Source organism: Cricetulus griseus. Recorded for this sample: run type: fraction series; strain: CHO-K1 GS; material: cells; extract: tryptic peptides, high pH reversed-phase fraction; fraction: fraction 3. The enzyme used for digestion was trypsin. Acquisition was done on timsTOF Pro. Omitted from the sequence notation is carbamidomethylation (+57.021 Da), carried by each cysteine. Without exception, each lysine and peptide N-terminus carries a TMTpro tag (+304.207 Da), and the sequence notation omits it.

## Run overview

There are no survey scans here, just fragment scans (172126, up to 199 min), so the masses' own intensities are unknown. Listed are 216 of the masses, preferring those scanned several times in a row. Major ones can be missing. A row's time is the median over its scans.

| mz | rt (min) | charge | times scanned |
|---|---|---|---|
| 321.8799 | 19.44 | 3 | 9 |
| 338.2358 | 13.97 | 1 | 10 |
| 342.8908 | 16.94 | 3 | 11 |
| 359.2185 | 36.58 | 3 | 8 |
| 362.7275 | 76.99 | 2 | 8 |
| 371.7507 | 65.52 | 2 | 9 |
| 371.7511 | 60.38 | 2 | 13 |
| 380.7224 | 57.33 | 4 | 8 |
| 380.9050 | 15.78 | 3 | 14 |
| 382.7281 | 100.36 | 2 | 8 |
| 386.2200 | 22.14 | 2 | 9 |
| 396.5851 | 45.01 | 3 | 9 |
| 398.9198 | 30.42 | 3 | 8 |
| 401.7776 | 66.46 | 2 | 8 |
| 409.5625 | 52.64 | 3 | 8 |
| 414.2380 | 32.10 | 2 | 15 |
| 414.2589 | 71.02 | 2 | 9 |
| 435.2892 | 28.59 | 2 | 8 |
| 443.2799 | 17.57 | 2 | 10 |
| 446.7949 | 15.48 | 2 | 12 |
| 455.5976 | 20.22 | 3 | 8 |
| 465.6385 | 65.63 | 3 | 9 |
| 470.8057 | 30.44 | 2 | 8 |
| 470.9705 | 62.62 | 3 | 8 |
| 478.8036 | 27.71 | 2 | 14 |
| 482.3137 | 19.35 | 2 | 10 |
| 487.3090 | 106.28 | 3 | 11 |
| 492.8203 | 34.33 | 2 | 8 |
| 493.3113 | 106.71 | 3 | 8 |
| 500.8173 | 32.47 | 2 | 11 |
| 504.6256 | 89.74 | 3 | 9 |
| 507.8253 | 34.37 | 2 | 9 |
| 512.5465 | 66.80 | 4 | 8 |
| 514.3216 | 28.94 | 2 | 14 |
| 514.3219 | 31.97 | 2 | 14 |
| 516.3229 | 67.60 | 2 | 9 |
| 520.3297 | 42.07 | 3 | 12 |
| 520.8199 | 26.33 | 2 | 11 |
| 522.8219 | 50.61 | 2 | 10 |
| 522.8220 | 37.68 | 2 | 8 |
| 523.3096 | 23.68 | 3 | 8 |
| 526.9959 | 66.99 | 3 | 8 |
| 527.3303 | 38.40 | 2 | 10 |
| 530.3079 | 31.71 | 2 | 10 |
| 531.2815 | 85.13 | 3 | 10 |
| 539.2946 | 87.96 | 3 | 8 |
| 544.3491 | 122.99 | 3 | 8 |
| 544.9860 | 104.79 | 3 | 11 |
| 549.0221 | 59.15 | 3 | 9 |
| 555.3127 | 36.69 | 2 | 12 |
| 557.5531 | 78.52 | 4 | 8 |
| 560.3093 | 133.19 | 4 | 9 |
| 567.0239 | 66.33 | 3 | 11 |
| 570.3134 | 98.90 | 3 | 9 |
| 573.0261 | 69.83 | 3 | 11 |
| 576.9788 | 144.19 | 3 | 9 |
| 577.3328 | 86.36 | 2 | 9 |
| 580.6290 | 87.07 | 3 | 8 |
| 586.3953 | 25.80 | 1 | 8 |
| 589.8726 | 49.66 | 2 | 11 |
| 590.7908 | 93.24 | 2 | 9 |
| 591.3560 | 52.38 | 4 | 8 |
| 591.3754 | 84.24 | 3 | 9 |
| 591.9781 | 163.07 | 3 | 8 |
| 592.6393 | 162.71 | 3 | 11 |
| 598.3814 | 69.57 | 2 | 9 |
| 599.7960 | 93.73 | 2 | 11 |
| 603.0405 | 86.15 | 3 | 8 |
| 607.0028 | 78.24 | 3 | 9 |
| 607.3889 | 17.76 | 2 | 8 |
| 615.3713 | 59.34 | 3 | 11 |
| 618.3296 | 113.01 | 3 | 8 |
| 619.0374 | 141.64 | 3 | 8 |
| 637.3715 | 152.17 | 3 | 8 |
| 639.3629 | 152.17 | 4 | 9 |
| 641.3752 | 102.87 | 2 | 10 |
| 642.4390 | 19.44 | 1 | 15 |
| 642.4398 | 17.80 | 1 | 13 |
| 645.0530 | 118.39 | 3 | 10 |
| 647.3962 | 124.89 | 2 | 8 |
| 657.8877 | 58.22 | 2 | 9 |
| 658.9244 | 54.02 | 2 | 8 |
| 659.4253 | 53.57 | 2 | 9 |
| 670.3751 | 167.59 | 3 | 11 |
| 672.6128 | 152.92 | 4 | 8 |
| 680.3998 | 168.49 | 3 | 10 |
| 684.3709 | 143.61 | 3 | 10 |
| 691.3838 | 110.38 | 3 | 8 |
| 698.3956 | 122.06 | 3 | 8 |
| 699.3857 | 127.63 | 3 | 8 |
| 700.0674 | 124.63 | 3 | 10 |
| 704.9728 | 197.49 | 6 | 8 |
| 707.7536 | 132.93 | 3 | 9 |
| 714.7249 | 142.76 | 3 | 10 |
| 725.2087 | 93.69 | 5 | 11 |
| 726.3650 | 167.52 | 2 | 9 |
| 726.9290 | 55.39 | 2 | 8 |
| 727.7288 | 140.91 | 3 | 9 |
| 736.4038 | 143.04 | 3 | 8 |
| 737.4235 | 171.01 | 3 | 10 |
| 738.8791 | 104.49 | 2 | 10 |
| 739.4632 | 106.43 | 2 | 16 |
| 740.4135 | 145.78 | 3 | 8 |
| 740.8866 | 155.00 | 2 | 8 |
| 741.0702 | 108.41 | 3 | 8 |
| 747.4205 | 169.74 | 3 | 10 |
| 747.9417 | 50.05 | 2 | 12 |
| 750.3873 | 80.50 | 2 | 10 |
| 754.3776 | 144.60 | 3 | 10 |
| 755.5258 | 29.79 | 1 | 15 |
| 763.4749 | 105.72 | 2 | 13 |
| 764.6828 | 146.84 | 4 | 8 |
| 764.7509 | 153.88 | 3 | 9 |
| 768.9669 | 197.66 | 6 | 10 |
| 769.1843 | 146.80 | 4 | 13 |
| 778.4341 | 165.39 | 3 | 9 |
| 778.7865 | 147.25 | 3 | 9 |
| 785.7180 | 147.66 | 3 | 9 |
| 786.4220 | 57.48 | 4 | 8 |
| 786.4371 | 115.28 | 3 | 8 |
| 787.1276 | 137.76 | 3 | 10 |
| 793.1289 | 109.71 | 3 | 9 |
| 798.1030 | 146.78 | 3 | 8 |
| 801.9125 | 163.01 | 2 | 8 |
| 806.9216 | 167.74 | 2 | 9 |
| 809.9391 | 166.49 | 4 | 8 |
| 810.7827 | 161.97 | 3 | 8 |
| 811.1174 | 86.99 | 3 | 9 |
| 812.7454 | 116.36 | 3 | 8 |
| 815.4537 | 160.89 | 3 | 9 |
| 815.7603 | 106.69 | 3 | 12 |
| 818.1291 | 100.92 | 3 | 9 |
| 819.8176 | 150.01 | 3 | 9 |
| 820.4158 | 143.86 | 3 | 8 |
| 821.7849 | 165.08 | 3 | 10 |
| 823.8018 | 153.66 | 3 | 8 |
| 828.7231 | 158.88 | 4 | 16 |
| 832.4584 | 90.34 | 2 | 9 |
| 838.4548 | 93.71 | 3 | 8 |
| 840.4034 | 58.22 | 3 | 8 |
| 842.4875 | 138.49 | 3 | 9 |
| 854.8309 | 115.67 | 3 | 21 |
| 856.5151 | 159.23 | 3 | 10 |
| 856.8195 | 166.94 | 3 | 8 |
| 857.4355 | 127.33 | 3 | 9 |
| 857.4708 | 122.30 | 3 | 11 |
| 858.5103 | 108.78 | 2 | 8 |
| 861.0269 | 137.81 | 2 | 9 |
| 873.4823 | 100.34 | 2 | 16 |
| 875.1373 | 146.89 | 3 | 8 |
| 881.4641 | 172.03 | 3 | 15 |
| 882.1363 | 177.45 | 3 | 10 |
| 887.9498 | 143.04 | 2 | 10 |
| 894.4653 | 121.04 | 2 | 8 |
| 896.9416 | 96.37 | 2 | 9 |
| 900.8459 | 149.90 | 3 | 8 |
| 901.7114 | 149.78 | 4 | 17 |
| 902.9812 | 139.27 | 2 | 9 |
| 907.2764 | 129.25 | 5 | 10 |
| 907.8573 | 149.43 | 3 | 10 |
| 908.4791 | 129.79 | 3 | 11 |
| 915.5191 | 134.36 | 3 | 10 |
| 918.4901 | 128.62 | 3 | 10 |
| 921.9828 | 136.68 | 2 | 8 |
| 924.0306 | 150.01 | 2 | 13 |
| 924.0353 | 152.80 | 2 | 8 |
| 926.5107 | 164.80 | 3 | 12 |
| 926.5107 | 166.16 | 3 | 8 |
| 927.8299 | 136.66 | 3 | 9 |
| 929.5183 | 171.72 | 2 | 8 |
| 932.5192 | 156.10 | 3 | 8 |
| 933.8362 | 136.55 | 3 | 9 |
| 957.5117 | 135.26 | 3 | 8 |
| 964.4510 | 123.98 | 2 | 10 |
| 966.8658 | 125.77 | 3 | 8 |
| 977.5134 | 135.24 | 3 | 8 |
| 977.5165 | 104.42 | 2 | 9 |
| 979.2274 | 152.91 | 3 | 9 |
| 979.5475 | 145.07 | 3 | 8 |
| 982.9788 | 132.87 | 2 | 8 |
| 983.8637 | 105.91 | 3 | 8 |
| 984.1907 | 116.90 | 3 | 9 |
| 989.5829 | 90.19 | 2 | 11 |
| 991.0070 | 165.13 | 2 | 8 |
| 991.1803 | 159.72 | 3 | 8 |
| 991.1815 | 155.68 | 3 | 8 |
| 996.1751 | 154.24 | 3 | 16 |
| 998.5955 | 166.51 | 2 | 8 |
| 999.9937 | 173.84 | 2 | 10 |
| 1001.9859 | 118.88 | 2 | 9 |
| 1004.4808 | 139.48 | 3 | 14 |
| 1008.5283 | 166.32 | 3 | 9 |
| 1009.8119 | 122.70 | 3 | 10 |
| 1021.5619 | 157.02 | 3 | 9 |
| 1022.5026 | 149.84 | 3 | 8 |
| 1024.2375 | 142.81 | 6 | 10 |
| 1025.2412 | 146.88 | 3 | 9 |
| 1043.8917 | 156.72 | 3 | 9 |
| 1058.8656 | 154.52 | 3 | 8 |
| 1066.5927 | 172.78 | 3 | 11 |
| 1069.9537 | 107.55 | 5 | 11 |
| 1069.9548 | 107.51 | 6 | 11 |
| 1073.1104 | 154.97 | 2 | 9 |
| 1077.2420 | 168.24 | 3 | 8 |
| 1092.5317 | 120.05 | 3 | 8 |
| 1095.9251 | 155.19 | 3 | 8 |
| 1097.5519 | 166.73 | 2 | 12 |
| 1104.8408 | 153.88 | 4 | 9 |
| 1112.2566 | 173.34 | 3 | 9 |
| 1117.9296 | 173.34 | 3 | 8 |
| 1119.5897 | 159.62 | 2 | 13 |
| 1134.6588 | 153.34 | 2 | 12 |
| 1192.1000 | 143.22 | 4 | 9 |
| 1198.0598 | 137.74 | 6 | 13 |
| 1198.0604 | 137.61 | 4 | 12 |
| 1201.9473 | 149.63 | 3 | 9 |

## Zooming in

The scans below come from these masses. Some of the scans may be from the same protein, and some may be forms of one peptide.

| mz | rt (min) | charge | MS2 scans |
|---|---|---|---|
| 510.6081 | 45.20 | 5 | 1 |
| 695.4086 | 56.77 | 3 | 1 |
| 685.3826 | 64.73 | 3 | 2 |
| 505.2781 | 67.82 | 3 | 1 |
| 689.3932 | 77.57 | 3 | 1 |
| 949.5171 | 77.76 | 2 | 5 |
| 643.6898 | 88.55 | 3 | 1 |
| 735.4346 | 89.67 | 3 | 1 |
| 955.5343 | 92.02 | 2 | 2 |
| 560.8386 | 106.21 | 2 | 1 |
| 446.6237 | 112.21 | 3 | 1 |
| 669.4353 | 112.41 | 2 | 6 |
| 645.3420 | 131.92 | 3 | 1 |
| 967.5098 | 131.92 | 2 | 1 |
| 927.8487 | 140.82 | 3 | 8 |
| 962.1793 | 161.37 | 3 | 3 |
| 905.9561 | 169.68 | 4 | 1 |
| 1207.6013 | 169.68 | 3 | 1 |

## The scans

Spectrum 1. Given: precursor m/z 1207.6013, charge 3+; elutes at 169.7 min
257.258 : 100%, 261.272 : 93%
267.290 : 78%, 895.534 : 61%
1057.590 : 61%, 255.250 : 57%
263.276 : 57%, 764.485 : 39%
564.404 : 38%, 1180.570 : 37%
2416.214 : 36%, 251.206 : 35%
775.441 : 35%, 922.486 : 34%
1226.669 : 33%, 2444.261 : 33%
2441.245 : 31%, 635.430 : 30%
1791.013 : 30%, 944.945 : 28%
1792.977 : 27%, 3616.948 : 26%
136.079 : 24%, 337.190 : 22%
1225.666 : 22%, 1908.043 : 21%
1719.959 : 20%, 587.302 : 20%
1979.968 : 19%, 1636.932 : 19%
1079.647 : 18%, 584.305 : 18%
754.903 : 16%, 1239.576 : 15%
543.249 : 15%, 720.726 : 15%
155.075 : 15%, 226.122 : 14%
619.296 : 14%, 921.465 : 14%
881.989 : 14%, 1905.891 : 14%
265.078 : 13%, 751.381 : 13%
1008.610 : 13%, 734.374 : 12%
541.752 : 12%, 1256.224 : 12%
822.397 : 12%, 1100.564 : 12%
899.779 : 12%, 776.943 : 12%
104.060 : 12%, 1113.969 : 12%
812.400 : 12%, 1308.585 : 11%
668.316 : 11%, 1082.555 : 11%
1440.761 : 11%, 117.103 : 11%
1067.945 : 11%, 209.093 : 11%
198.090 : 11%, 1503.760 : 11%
Best candidate: MADEAVCVGPAPTSQSYLNMDAIMEAIK, probability 0.90
Fragment matches: [(564.404, "y2"), (764.485, "y4"), (822.397, "b5"), (895.534, "y5"), (921.465, "b6"), (1008.610, "y6"), (1079.647, "y7"), (1180.570, "b8"), (1905.891, "b16"), (2441.245, "y20")]

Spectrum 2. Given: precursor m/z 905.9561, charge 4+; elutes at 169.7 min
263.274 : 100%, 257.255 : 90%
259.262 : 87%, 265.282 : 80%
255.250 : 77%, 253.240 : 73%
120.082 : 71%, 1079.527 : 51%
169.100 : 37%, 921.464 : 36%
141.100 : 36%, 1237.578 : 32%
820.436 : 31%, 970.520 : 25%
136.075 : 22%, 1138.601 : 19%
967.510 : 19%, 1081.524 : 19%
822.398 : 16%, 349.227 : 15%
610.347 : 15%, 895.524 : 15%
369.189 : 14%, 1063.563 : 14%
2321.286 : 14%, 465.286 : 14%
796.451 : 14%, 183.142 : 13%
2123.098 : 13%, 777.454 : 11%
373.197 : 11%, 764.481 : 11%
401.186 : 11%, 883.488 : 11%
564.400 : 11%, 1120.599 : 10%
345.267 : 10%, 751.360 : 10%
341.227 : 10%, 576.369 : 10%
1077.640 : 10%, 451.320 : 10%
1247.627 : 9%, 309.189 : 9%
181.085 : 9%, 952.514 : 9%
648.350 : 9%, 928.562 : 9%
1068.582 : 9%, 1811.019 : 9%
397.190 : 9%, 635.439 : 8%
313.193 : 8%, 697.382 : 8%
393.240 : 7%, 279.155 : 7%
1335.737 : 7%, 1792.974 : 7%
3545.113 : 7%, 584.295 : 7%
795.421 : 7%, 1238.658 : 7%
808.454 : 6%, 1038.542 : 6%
The same neutral mass as scan 1, at another charge and at about the same time. The peaks in common include that scan's b5, b6, y2, y4 and y5.
Best candidate: MADEAVCVGPAPTSQSYLNMDAIMEAIK, probability 0.90
Fragment matches: [(136.075, "immonium Y"), (451.320, "y1"), (564.400, "y2"), (635.439, "y3"), (751.360, "b4"), (764.481, "y4"), (822.398, "b5"), (895.524, "y5"), (921.464, "b6"), (1237.578, "b9")]
Probably co-isolated: SLAEDFAEQPIKDAVITVPAFFNQAER, charge 4, m/z 904.48; its peaks: b3 576.369, b5 820.436, b7 1038.542, y9 1079.527

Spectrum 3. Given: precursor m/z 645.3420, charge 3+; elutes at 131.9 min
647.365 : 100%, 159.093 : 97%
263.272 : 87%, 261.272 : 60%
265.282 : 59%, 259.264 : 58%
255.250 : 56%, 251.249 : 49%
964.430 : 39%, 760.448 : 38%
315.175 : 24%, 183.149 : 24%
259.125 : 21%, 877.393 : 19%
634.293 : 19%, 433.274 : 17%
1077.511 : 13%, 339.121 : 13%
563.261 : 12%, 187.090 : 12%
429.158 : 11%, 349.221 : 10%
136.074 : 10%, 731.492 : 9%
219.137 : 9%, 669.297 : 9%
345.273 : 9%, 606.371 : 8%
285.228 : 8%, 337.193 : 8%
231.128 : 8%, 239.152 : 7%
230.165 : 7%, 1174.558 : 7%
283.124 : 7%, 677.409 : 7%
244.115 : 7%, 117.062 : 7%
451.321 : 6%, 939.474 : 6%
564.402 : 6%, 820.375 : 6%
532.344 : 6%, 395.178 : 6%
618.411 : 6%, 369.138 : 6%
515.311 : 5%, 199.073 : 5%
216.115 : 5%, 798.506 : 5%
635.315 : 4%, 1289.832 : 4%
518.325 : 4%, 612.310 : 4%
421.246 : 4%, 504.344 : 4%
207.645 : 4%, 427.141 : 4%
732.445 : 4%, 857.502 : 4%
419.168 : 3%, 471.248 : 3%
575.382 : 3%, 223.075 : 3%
Best candidate: QVDIPLSGWAVECR, probability 0.99
Fragment matches: [(159.093, "immonium W"), (433.274, "b1"), (504.344, "a2"), (515.311, "b2-NH3"), (532.344, "b2"), (563.261, "y4"), (612.310, "internal PLSGWA"), (634.293, "y5"), (635.315, "y11-H2O^2"), (647.365, "b3"), (760.448, "b4"), (820.375, "y6"), (857.502, "b5"), (877.393, "y7"), (964.430, "y8"), (1077.511, "y9"), (1174.558, "y10")]

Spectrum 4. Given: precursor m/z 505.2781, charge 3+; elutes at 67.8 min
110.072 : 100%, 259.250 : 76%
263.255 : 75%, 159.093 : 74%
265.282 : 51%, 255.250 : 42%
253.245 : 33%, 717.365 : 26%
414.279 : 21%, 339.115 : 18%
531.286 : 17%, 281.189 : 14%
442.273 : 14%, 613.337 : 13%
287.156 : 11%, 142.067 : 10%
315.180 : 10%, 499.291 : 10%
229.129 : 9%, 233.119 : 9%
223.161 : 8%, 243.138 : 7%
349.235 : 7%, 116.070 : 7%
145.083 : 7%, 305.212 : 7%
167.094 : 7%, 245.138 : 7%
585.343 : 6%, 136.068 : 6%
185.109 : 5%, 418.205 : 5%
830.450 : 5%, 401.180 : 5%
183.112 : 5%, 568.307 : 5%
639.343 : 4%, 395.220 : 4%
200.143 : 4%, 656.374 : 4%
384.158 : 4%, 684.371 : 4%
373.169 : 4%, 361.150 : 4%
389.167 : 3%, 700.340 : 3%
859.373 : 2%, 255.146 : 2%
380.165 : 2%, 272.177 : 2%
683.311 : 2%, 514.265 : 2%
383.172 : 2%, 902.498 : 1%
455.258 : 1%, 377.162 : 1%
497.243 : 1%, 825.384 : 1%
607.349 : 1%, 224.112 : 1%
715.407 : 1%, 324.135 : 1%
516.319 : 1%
Best candidate: HGNALWLNER, probability 0.99
Fragment matches: [(110.072, "immonium H"), (159.093, "immonium W"), (305.212, "whole tag"), (401.180, "y3-NH3"), (414.279, "a1"), (418.205, "y3"), (442.273, "b1"), (499.291, "b2"), (514.265, "y4-NH3"), (531.286, "y4"), (585.343, "a3"), (613.337, "b3"), (656.374, "a4"), (684.371, "b4"), (700.340, "y5-NH3"), (717.365, "y5"), (830.450, "y6")]

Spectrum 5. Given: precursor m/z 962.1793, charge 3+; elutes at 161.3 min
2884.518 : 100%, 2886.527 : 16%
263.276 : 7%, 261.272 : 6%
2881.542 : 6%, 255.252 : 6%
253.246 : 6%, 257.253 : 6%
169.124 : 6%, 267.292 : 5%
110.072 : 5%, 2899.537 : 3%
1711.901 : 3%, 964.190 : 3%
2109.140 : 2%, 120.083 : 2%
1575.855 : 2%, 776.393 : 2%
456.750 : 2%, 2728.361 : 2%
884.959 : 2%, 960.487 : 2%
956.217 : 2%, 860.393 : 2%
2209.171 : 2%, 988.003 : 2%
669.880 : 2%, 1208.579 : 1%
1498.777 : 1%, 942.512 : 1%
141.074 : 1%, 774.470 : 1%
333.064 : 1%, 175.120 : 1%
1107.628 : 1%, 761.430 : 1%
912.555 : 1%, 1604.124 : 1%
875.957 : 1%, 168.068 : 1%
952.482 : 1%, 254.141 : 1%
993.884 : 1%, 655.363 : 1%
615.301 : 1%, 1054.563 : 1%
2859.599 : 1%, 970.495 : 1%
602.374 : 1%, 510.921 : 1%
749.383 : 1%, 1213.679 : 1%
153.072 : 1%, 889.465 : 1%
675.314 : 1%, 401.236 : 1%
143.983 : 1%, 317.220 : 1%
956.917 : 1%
Best candidate: LQVEHPVTECITGLDLVQEMIR, probability 0.90
Fragment matches: [(110.072, "immonium H"), (175.120, "y1"), (749.383, "b10^2"), (774.470, "b4"), (875.957, "b13-H2O^2"), (884.959, "b13^2"), (1107.628, "b7"), (1711.901, "b12"), (2209.171, "b17"), (2884.518, "precursor")]

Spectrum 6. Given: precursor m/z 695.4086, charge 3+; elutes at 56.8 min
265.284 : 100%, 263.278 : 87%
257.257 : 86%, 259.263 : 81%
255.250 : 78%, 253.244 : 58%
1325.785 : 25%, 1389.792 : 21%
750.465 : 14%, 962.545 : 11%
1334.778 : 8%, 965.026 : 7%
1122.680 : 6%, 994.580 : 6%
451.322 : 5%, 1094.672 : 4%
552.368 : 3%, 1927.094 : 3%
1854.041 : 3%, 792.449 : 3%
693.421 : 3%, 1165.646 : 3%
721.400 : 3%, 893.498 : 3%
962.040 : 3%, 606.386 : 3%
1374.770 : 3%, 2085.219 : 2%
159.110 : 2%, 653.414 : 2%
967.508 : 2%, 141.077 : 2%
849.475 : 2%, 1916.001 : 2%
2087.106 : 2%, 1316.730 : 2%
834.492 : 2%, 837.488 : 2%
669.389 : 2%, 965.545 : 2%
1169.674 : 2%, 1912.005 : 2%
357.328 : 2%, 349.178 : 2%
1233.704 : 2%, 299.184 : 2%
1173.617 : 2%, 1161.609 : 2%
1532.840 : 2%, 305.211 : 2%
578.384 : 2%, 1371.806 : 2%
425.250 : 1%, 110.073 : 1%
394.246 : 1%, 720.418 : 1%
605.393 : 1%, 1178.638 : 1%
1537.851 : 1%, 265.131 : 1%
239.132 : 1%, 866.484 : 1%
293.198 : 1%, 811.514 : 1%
Best candidate: KQEQPDPTTK, probability 0.75
Fragment matches: [(451.322, "y1"), (552.368, "y2"), (653.414, "y3"), (750.465, "y4"), (962.545, "y6"), (1122.680, "b4"), (1316.730, "b6-H2O"), (1334.778, "b6"), (1532.840, "b8")]

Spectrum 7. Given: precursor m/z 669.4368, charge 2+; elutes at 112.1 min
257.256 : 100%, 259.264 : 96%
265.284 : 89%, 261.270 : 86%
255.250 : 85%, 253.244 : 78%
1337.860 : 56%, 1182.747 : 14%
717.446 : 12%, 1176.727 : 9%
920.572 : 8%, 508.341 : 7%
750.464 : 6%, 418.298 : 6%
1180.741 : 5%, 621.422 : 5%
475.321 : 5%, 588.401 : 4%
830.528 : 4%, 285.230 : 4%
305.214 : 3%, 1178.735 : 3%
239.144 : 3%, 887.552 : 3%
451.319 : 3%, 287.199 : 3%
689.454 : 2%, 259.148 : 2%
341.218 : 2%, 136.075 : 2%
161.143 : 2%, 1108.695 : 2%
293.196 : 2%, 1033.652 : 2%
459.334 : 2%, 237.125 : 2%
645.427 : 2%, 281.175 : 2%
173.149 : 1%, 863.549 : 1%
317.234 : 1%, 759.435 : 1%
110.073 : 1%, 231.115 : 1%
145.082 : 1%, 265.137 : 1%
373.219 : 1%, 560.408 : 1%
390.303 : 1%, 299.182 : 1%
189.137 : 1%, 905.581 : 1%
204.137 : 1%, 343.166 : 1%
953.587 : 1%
Best candidate: LGLELGK, probability 0.90
Fragment matches: [(305.214, "whole tag"), (390.303, "a1"), (418.298, "b1"), (451.319, "y1"), (475.321, "b2"), (508.341, "y2"), (560.408, "a3"), (588.401, "b3"), (621.422, "y3"), (689.454, "a4"), (717.446, "b4"), (750.464, "y4"), (830.528, "b5"), (863.549, "y5"), (887.552, "b6"), (920.572, "y6"), (1337.860, "precursor")]

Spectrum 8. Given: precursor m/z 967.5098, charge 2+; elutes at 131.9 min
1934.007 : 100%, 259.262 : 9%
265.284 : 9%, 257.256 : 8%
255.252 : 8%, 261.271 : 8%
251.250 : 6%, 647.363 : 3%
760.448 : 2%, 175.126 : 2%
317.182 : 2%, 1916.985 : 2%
Best candidate: QVDIPLSGWAVECR, probability 0.60
Fragment matches: [(647.363, "b3"), (760.448, "b4"), (1934.007, "precursor")]

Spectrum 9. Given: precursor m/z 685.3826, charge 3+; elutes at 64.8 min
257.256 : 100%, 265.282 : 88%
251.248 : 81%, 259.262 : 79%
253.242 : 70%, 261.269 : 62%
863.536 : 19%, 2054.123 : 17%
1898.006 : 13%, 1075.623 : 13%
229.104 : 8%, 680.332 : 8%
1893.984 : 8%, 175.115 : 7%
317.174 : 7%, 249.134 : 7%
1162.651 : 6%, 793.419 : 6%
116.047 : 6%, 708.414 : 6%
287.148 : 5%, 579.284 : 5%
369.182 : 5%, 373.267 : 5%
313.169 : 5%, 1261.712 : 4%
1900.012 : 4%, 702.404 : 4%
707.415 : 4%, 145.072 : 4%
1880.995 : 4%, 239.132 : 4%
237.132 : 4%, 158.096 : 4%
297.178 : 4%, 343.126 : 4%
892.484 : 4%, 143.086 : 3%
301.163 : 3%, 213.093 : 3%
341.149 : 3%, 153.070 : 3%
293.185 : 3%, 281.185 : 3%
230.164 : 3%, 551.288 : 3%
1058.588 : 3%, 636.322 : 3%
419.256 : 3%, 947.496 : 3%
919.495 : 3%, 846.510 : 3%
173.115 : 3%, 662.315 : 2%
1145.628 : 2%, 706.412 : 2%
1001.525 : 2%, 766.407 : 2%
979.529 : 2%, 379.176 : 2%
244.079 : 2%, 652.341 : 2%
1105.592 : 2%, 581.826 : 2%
Best candidate: NCTIVSPDAGGAKR, probability 0.90
Fragment matches: [(419.256, "b1"), (551.288, "a2"), (579.284, "b2"), (581.826, "y9^2"), (652.341, "a3"), (662.315, "b3-H2O"), (680.332, "b3"), (793.419, "b4"), (846.510, "y6-NH3"), (863.536, "y6"), (892.484, "b5"), (979.529, "b6"), (1058.588, "y8-NH3"), (1075.623, "y8"), (1145.628, "y9-NH3"), (1162.651, "y9"), (1261.712, "y10"), (2054.123, "precursor")]

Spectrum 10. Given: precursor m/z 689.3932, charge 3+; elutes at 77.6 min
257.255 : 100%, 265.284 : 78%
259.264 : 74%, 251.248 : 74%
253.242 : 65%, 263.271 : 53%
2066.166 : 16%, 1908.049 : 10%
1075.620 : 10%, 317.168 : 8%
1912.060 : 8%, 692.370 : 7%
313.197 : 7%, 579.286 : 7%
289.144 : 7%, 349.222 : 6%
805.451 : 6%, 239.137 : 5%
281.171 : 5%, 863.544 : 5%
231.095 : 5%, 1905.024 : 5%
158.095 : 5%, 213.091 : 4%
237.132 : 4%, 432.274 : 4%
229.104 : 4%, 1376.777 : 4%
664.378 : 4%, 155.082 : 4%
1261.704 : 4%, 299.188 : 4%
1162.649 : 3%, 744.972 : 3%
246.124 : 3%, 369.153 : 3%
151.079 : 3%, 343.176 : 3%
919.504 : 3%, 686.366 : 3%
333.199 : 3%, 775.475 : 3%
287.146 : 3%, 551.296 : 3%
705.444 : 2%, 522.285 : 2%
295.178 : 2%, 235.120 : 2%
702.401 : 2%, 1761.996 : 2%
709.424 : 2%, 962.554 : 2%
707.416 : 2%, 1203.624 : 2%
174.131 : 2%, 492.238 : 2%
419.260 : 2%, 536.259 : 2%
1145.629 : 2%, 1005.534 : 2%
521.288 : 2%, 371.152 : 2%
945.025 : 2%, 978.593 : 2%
Best candidate: NCIIVSPDAGGAKR, probability 0.90
Fragment matches: [(158.095, "y1-NH3"), (419.260, "b1"), (432.274, "y6^2"), (551.296, "a2"), (579.286, "b2"), (664.378, "a3"), (692.370, "b3"), (775.475, "y5-NH3"), (805.451, "b4"), (863.544, "y6"), (1075.620, "y8"), (1145.629, "y9-NH3"), (1162.649, "y9"), (1203.624, "b8"), (1261.704, "y10"), (2066.166, "precursor")]

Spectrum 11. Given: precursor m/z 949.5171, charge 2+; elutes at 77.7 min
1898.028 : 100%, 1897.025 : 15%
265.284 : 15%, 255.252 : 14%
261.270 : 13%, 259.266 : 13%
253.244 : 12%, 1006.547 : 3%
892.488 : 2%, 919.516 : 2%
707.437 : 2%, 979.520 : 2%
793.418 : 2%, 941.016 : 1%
Relative to scan 9, this peptide measures about 156.11 Da lighter. Recurring here: scan 9's b4, b5 and b6. Shifted by that mass: scan 9's y6 to 707.437 (y5 here), y8 to 919.516 (y7 here), y9 to 1006.547 (y8 here).
Best candidate: NCTIVSPDAGGAK, probability 0.90
Fragment matches: [(707.437, "y5"), (793.418, "b4"), (892.488, "b5"), (919.516, "y7"), (979.520, "b6"), (1006.547, "y8"), (1898.028, "precursor")]

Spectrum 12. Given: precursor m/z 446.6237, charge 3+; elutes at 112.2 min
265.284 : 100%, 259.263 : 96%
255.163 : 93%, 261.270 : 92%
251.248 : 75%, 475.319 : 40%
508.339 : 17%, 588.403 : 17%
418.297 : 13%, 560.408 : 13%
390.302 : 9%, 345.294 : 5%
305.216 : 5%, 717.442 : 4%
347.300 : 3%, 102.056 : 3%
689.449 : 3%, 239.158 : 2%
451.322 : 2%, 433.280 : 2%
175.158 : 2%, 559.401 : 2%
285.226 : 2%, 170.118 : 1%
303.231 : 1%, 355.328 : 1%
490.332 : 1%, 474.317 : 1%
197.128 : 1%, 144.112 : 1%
Same neutral mass as scan 7, in a different charge state and at about the same time. The peaks in common include that scan's b1, b2, b3, b4, y1 and y2.
Best candidate: LGLELGK, probability 0.99
Fragment matches: [(102.056, "immonium E"), (305.216, "whole tag"), (390.302, "a1"), (418.297, "b1"), (451.322, "y1"), (475.319, "b2"), (490.332, "y2-H2O"), (508.339, "y2"), (560.408, "a3"), (588.403, "b3"), (689.449, "a4"), (717.442, "b4")]

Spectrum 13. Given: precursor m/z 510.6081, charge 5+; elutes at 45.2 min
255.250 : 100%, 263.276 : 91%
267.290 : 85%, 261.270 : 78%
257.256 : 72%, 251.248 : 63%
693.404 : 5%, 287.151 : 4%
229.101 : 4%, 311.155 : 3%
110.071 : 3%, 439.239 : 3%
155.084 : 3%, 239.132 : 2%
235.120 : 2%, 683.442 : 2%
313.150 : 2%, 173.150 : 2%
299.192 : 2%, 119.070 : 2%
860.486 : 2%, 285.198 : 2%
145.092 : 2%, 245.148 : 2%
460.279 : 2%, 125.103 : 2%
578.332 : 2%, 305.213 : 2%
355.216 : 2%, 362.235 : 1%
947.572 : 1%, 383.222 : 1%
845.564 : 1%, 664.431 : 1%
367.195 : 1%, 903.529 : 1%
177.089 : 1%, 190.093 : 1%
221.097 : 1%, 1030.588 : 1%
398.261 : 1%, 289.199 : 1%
Best candidate: not identified

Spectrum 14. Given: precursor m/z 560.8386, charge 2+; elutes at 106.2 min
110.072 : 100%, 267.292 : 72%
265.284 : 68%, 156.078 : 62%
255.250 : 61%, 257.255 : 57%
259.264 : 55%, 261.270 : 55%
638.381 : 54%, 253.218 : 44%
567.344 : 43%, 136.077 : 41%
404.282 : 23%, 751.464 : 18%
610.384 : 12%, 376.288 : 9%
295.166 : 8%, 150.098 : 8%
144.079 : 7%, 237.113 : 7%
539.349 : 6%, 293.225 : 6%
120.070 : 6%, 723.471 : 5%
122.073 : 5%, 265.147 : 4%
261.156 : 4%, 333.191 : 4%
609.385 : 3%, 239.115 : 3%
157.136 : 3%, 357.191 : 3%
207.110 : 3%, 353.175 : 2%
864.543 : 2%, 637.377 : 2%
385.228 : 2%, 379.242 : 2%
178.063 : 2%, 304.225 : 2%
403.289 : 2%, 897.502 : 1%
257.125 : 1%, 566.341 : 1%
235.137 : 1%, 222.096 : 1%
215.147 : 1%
Best candidate: VYAILTH, probability 0.98
Fragment matches: [(110.072, "immonium H"), (136.077, "immonium Y"), (156.078, "y1"), (239.115, "y2-H2O"), (257.125, "y2"), (376.288, "a1"), (404.282, "b1"), (539.349, "a2"), (567.344, "b2"), (610.384, "a3"), (638.381, "b3"), (723.471, "a4"), (751.464, "b4"), (864.543, "b5")]

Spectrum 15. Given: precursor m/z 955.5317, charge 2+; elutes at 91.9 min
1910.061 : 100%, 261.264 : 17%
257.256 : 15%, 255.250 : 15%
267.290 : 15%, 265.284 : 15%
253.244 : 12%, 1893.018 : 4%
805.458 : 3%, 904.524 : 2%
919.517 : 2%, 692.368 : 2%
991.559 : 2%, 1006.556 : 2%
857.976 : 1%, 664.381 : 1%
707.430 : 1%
Relative to scan 10, this peptide measures about 156.11 Da lighter. Shared peaks include scan 10's b3 and b4. Moved by the same mass: scan 10's y6 to 707.430 (y5 here), y8 to 919.517 (y7 here), y9 to 1006.556 (y8 here).
Best candidate: NCIIVSPDAGGAK, probability 0.90
Fragment matches: [(664.381, "a3"), (692.368, "b3"), (707.430, "y5"), (805.458, "b4"), (904.524, "b5"), (919.517, "y7"), (991.559, "b6"), (1006.556, "y8"), (1910.061, "precursor")]

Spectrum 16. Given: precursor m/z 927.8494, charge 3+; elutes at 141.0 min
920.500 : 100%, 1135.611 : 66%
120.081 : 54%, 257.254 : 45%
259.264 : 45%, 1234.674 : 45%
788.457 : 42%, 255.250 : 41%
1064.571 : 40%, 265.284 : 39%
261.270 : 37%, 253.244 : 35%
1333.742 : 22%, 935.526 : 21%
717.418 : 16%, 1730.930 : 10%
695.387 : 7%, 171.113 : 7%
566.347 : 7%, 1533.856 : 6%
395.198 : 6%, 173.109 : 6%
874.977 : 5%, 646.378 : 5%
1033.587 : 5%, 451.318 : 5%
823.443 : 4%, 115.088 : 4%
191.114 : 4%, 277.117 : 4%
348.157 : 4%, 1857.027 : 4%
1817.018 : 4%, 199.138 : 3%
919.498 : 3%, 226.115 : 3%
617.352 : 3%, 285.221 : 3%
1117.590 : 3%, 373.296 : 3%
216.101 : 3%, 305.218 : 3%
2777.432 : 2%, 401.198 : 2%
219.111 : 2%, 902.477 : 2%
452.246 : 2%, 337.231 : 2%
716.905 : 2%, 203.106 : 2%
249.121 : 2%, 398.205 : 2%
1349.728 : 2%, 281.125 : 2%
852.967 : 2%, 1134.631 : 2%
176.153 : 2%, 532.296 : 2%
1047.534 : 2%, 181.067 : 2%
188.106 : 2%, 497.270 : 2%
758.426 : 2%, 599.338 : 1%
Best candidate: INNAAFEAVVVTNTIPQEDK, probability 0.99
Fragment matches: [(120.081, "immonium F"), (171.113, "internal AV"), (219.111, "internal AF"), (249.121, "internal FE-CO"), (277.117, "internal FE"), (348.157, "internal AFE"), (451.318, "y1"), (452.246, "y5-NH3^2"), (566.347, "y2"), (646.378, "b3"), (695.387, "y3"), (717.418, "b4"), (788.457, "b5"), (823.443, "y4"), (902.477, "y5-H2O"), (920.500, "y5"), (935.526, "b6"), (1033.587, "y6"), (1047.534, "b7-NH3"), (1064.571, "b7"), (1117.590, "b8-H2O"), (1134.631, "y7"), (1135.611, "b8"), (1234.674, "b9"), (1333.742, "b10"), (1349.728, "y9"), (1533.856, "b12"), (1730.930, "b14-H2O")]

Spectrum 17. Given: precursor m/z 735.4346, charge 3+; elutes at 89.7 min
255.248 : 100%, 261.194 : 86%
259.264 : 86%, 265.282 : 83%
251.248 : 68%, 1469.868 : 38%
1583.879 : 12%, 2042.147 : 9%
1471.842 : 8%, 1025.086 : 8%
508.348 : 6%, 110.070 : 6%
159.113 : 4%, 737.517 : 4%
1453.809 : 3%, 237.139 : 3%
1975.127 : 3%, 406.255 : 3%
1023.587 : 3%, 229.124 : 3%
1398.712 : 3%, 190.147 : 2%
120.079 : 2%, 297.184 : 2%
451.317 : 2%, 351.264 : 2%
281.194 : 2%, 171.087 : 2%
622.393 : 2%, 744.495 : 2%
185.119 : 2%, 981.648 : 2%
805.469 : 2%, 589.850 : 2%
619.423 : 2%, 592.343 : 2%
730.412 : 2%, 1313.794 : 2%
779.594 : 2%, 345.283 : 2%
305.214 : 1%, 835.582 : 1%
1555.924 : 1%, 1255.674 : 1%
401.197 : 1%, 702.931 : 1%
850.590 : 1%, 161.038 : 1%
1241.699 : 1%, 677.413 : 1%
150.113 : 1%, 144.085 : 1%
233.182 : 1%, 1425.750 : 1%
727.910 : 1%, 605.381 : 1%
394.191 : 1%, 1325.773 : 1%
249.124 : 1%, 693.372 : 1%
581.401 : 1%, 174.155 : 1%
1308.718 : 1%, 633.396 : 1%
Best candidate: KIMQTDEEIGK, probability 0.90
Fragment matches: [(305.214, "whole tag"), (451.317, "y1"), (508.348, "y2"), (727.910, "b7^2"), (737.517, "b1"), (850.590, "b2"), (981.648, "b3"), (1325.773, "b6"), (1583.879, "b8")]

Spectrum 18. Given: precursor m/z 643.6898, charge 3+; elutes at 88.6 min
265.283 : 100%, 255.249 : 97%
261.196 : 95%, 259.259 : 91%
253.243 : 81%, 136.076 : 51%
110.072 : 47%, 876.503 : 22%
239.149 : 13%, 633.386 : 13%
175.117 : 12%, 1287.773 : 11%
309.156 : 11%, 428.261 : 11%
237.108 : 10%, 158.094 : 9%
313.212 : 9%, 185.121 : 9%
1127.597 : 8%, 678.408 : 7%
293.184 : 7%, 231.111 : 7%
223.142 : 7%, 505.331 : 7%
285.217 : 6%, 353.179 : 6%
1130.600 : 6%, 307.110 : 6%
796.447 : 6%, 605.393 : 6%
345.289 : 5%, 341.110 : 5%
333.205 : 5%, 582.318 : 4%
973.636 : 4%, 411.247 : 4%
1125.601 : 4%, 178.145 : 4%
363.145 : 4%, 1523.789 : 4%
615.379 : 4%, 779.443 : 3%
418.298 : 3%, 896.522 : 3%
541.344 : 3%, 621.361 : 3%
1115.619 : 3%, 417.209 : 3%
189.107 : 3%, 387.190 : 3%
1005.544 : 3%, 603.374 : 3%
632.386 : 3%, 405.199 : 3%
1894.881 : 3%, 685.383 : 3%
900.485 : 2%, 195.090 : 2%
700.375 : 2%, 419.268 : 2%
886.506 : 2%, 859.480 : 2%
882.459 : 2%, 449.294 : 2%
Best candidate: LSQYQEPTHLPGVR, probability 0.99
Fragment matches: [(110.072, "immonium H"), (136.076, "immonium Y"), (158.094, "y1-NH3"), (175.117, "y1"), (418.298, "b1"), (428.261, "y4"), (505.331, "b2"), (541.344, "y5"), (605.393, "a3"), (615.379, "b3-H2O"), (633.386, "b3"), (678.408, "y6"), (779.443, "y7"), (796.447, "b4"), (859.480, "y8-NH3"), (876.503, "y8"), (1005.544, "y9")]

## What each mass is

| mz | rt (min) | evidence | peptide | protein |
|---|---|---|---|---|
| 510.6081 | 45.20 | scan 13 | unknown | - |
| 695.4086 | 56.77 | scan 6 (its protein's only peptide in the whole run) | KQEQPDPTTK (uncertain) | LAYN, if the peptide is right (rests on one peptide) |
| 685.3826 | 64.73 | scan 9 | NCTIVSPDAGGAKR | Prps1 |
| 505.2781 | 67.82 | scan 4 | HGNALWLNER | Propionyl-CoA carboxylase alpha chain, mitochondrial (G3HGS2) |
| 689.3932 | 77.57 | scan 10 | NCIIVSPDAGGAKR | a variant or close relative of Prps1 |
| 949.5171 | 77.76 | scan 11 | NCTIVSPDAGGAK | Prps1 |
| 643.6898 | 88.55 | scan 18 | LSQYQEPTHLPGVR | Propionyl-CoA carboxylase alpha chain, mitochondrial (G3HGS2) |
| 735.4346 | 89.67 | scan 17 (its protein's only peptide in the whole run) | KIMQTDEEIGK | Dr1-associated corepressor (G3I2F9) (rests on one peptide) |
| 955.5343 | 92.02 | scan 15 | NCIIVSPDAGGAK | a variant or close relative of Prps1 |
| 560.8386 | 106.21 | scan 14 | VYAILTH | Prps1 |
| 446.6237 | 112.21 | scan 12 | LGLELGK | Prps1 |
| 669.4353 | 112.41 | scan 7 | LGLELGK | Prps1 |
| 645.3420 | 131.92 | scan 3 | QVDIPLSGWAVECR | Propionyl-CoA carboxylase alpha chain, mitochondrial (G3HGS2) |
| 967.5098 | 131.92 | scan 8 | QVDIPLSGWAVECR (uncertain) | Propionyl-CoA carboxylase alpha chain, mitochondrial (G3HGS2), if the peptide is right |
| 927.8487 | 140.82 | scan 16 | INNAAFEAVVVTNTIPQEDK | a variant or close relative of Prps1 |
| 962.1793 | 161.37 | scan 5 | LQVEHPVTECITGLDLVQEMIR | Propionyl-CoA carboxylase alpha chain, mitochondrial (G3HGS2) |
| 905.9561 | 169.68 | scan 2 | MADEAVCVGPAPTSQSYLNMDAIMEAIK | Propionyl-CoA carboxylase alpha chain, mitochondrial (G3HGS2) |
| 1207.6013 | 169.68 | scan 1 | MADEAVCVGPAPTSQSYLNMDAIMEAIK | Propionyl-CoA carboxylase alpha chain, mitochondrial (G3HGS2) |

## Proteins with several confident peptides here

- Scans 1, 2, 3, 4, 5 and 18: 5 peptides of Propionyl-CoA carboxylase alpha chain, mitochondrial (I79_009813, G3HGS2). These scans cover residues 267-294, 423-432, 498-519, 530-543 and 561-574 of its 869 residues. Scan 8 may belong here too.
- Scans 7, 9, 10, 11, 12, 14, 15 and 16: 7 peptides of Ribose-phosphate pyrophosphokinase 1 (Prps1, A0A3L7H1I9) or of its close relatives.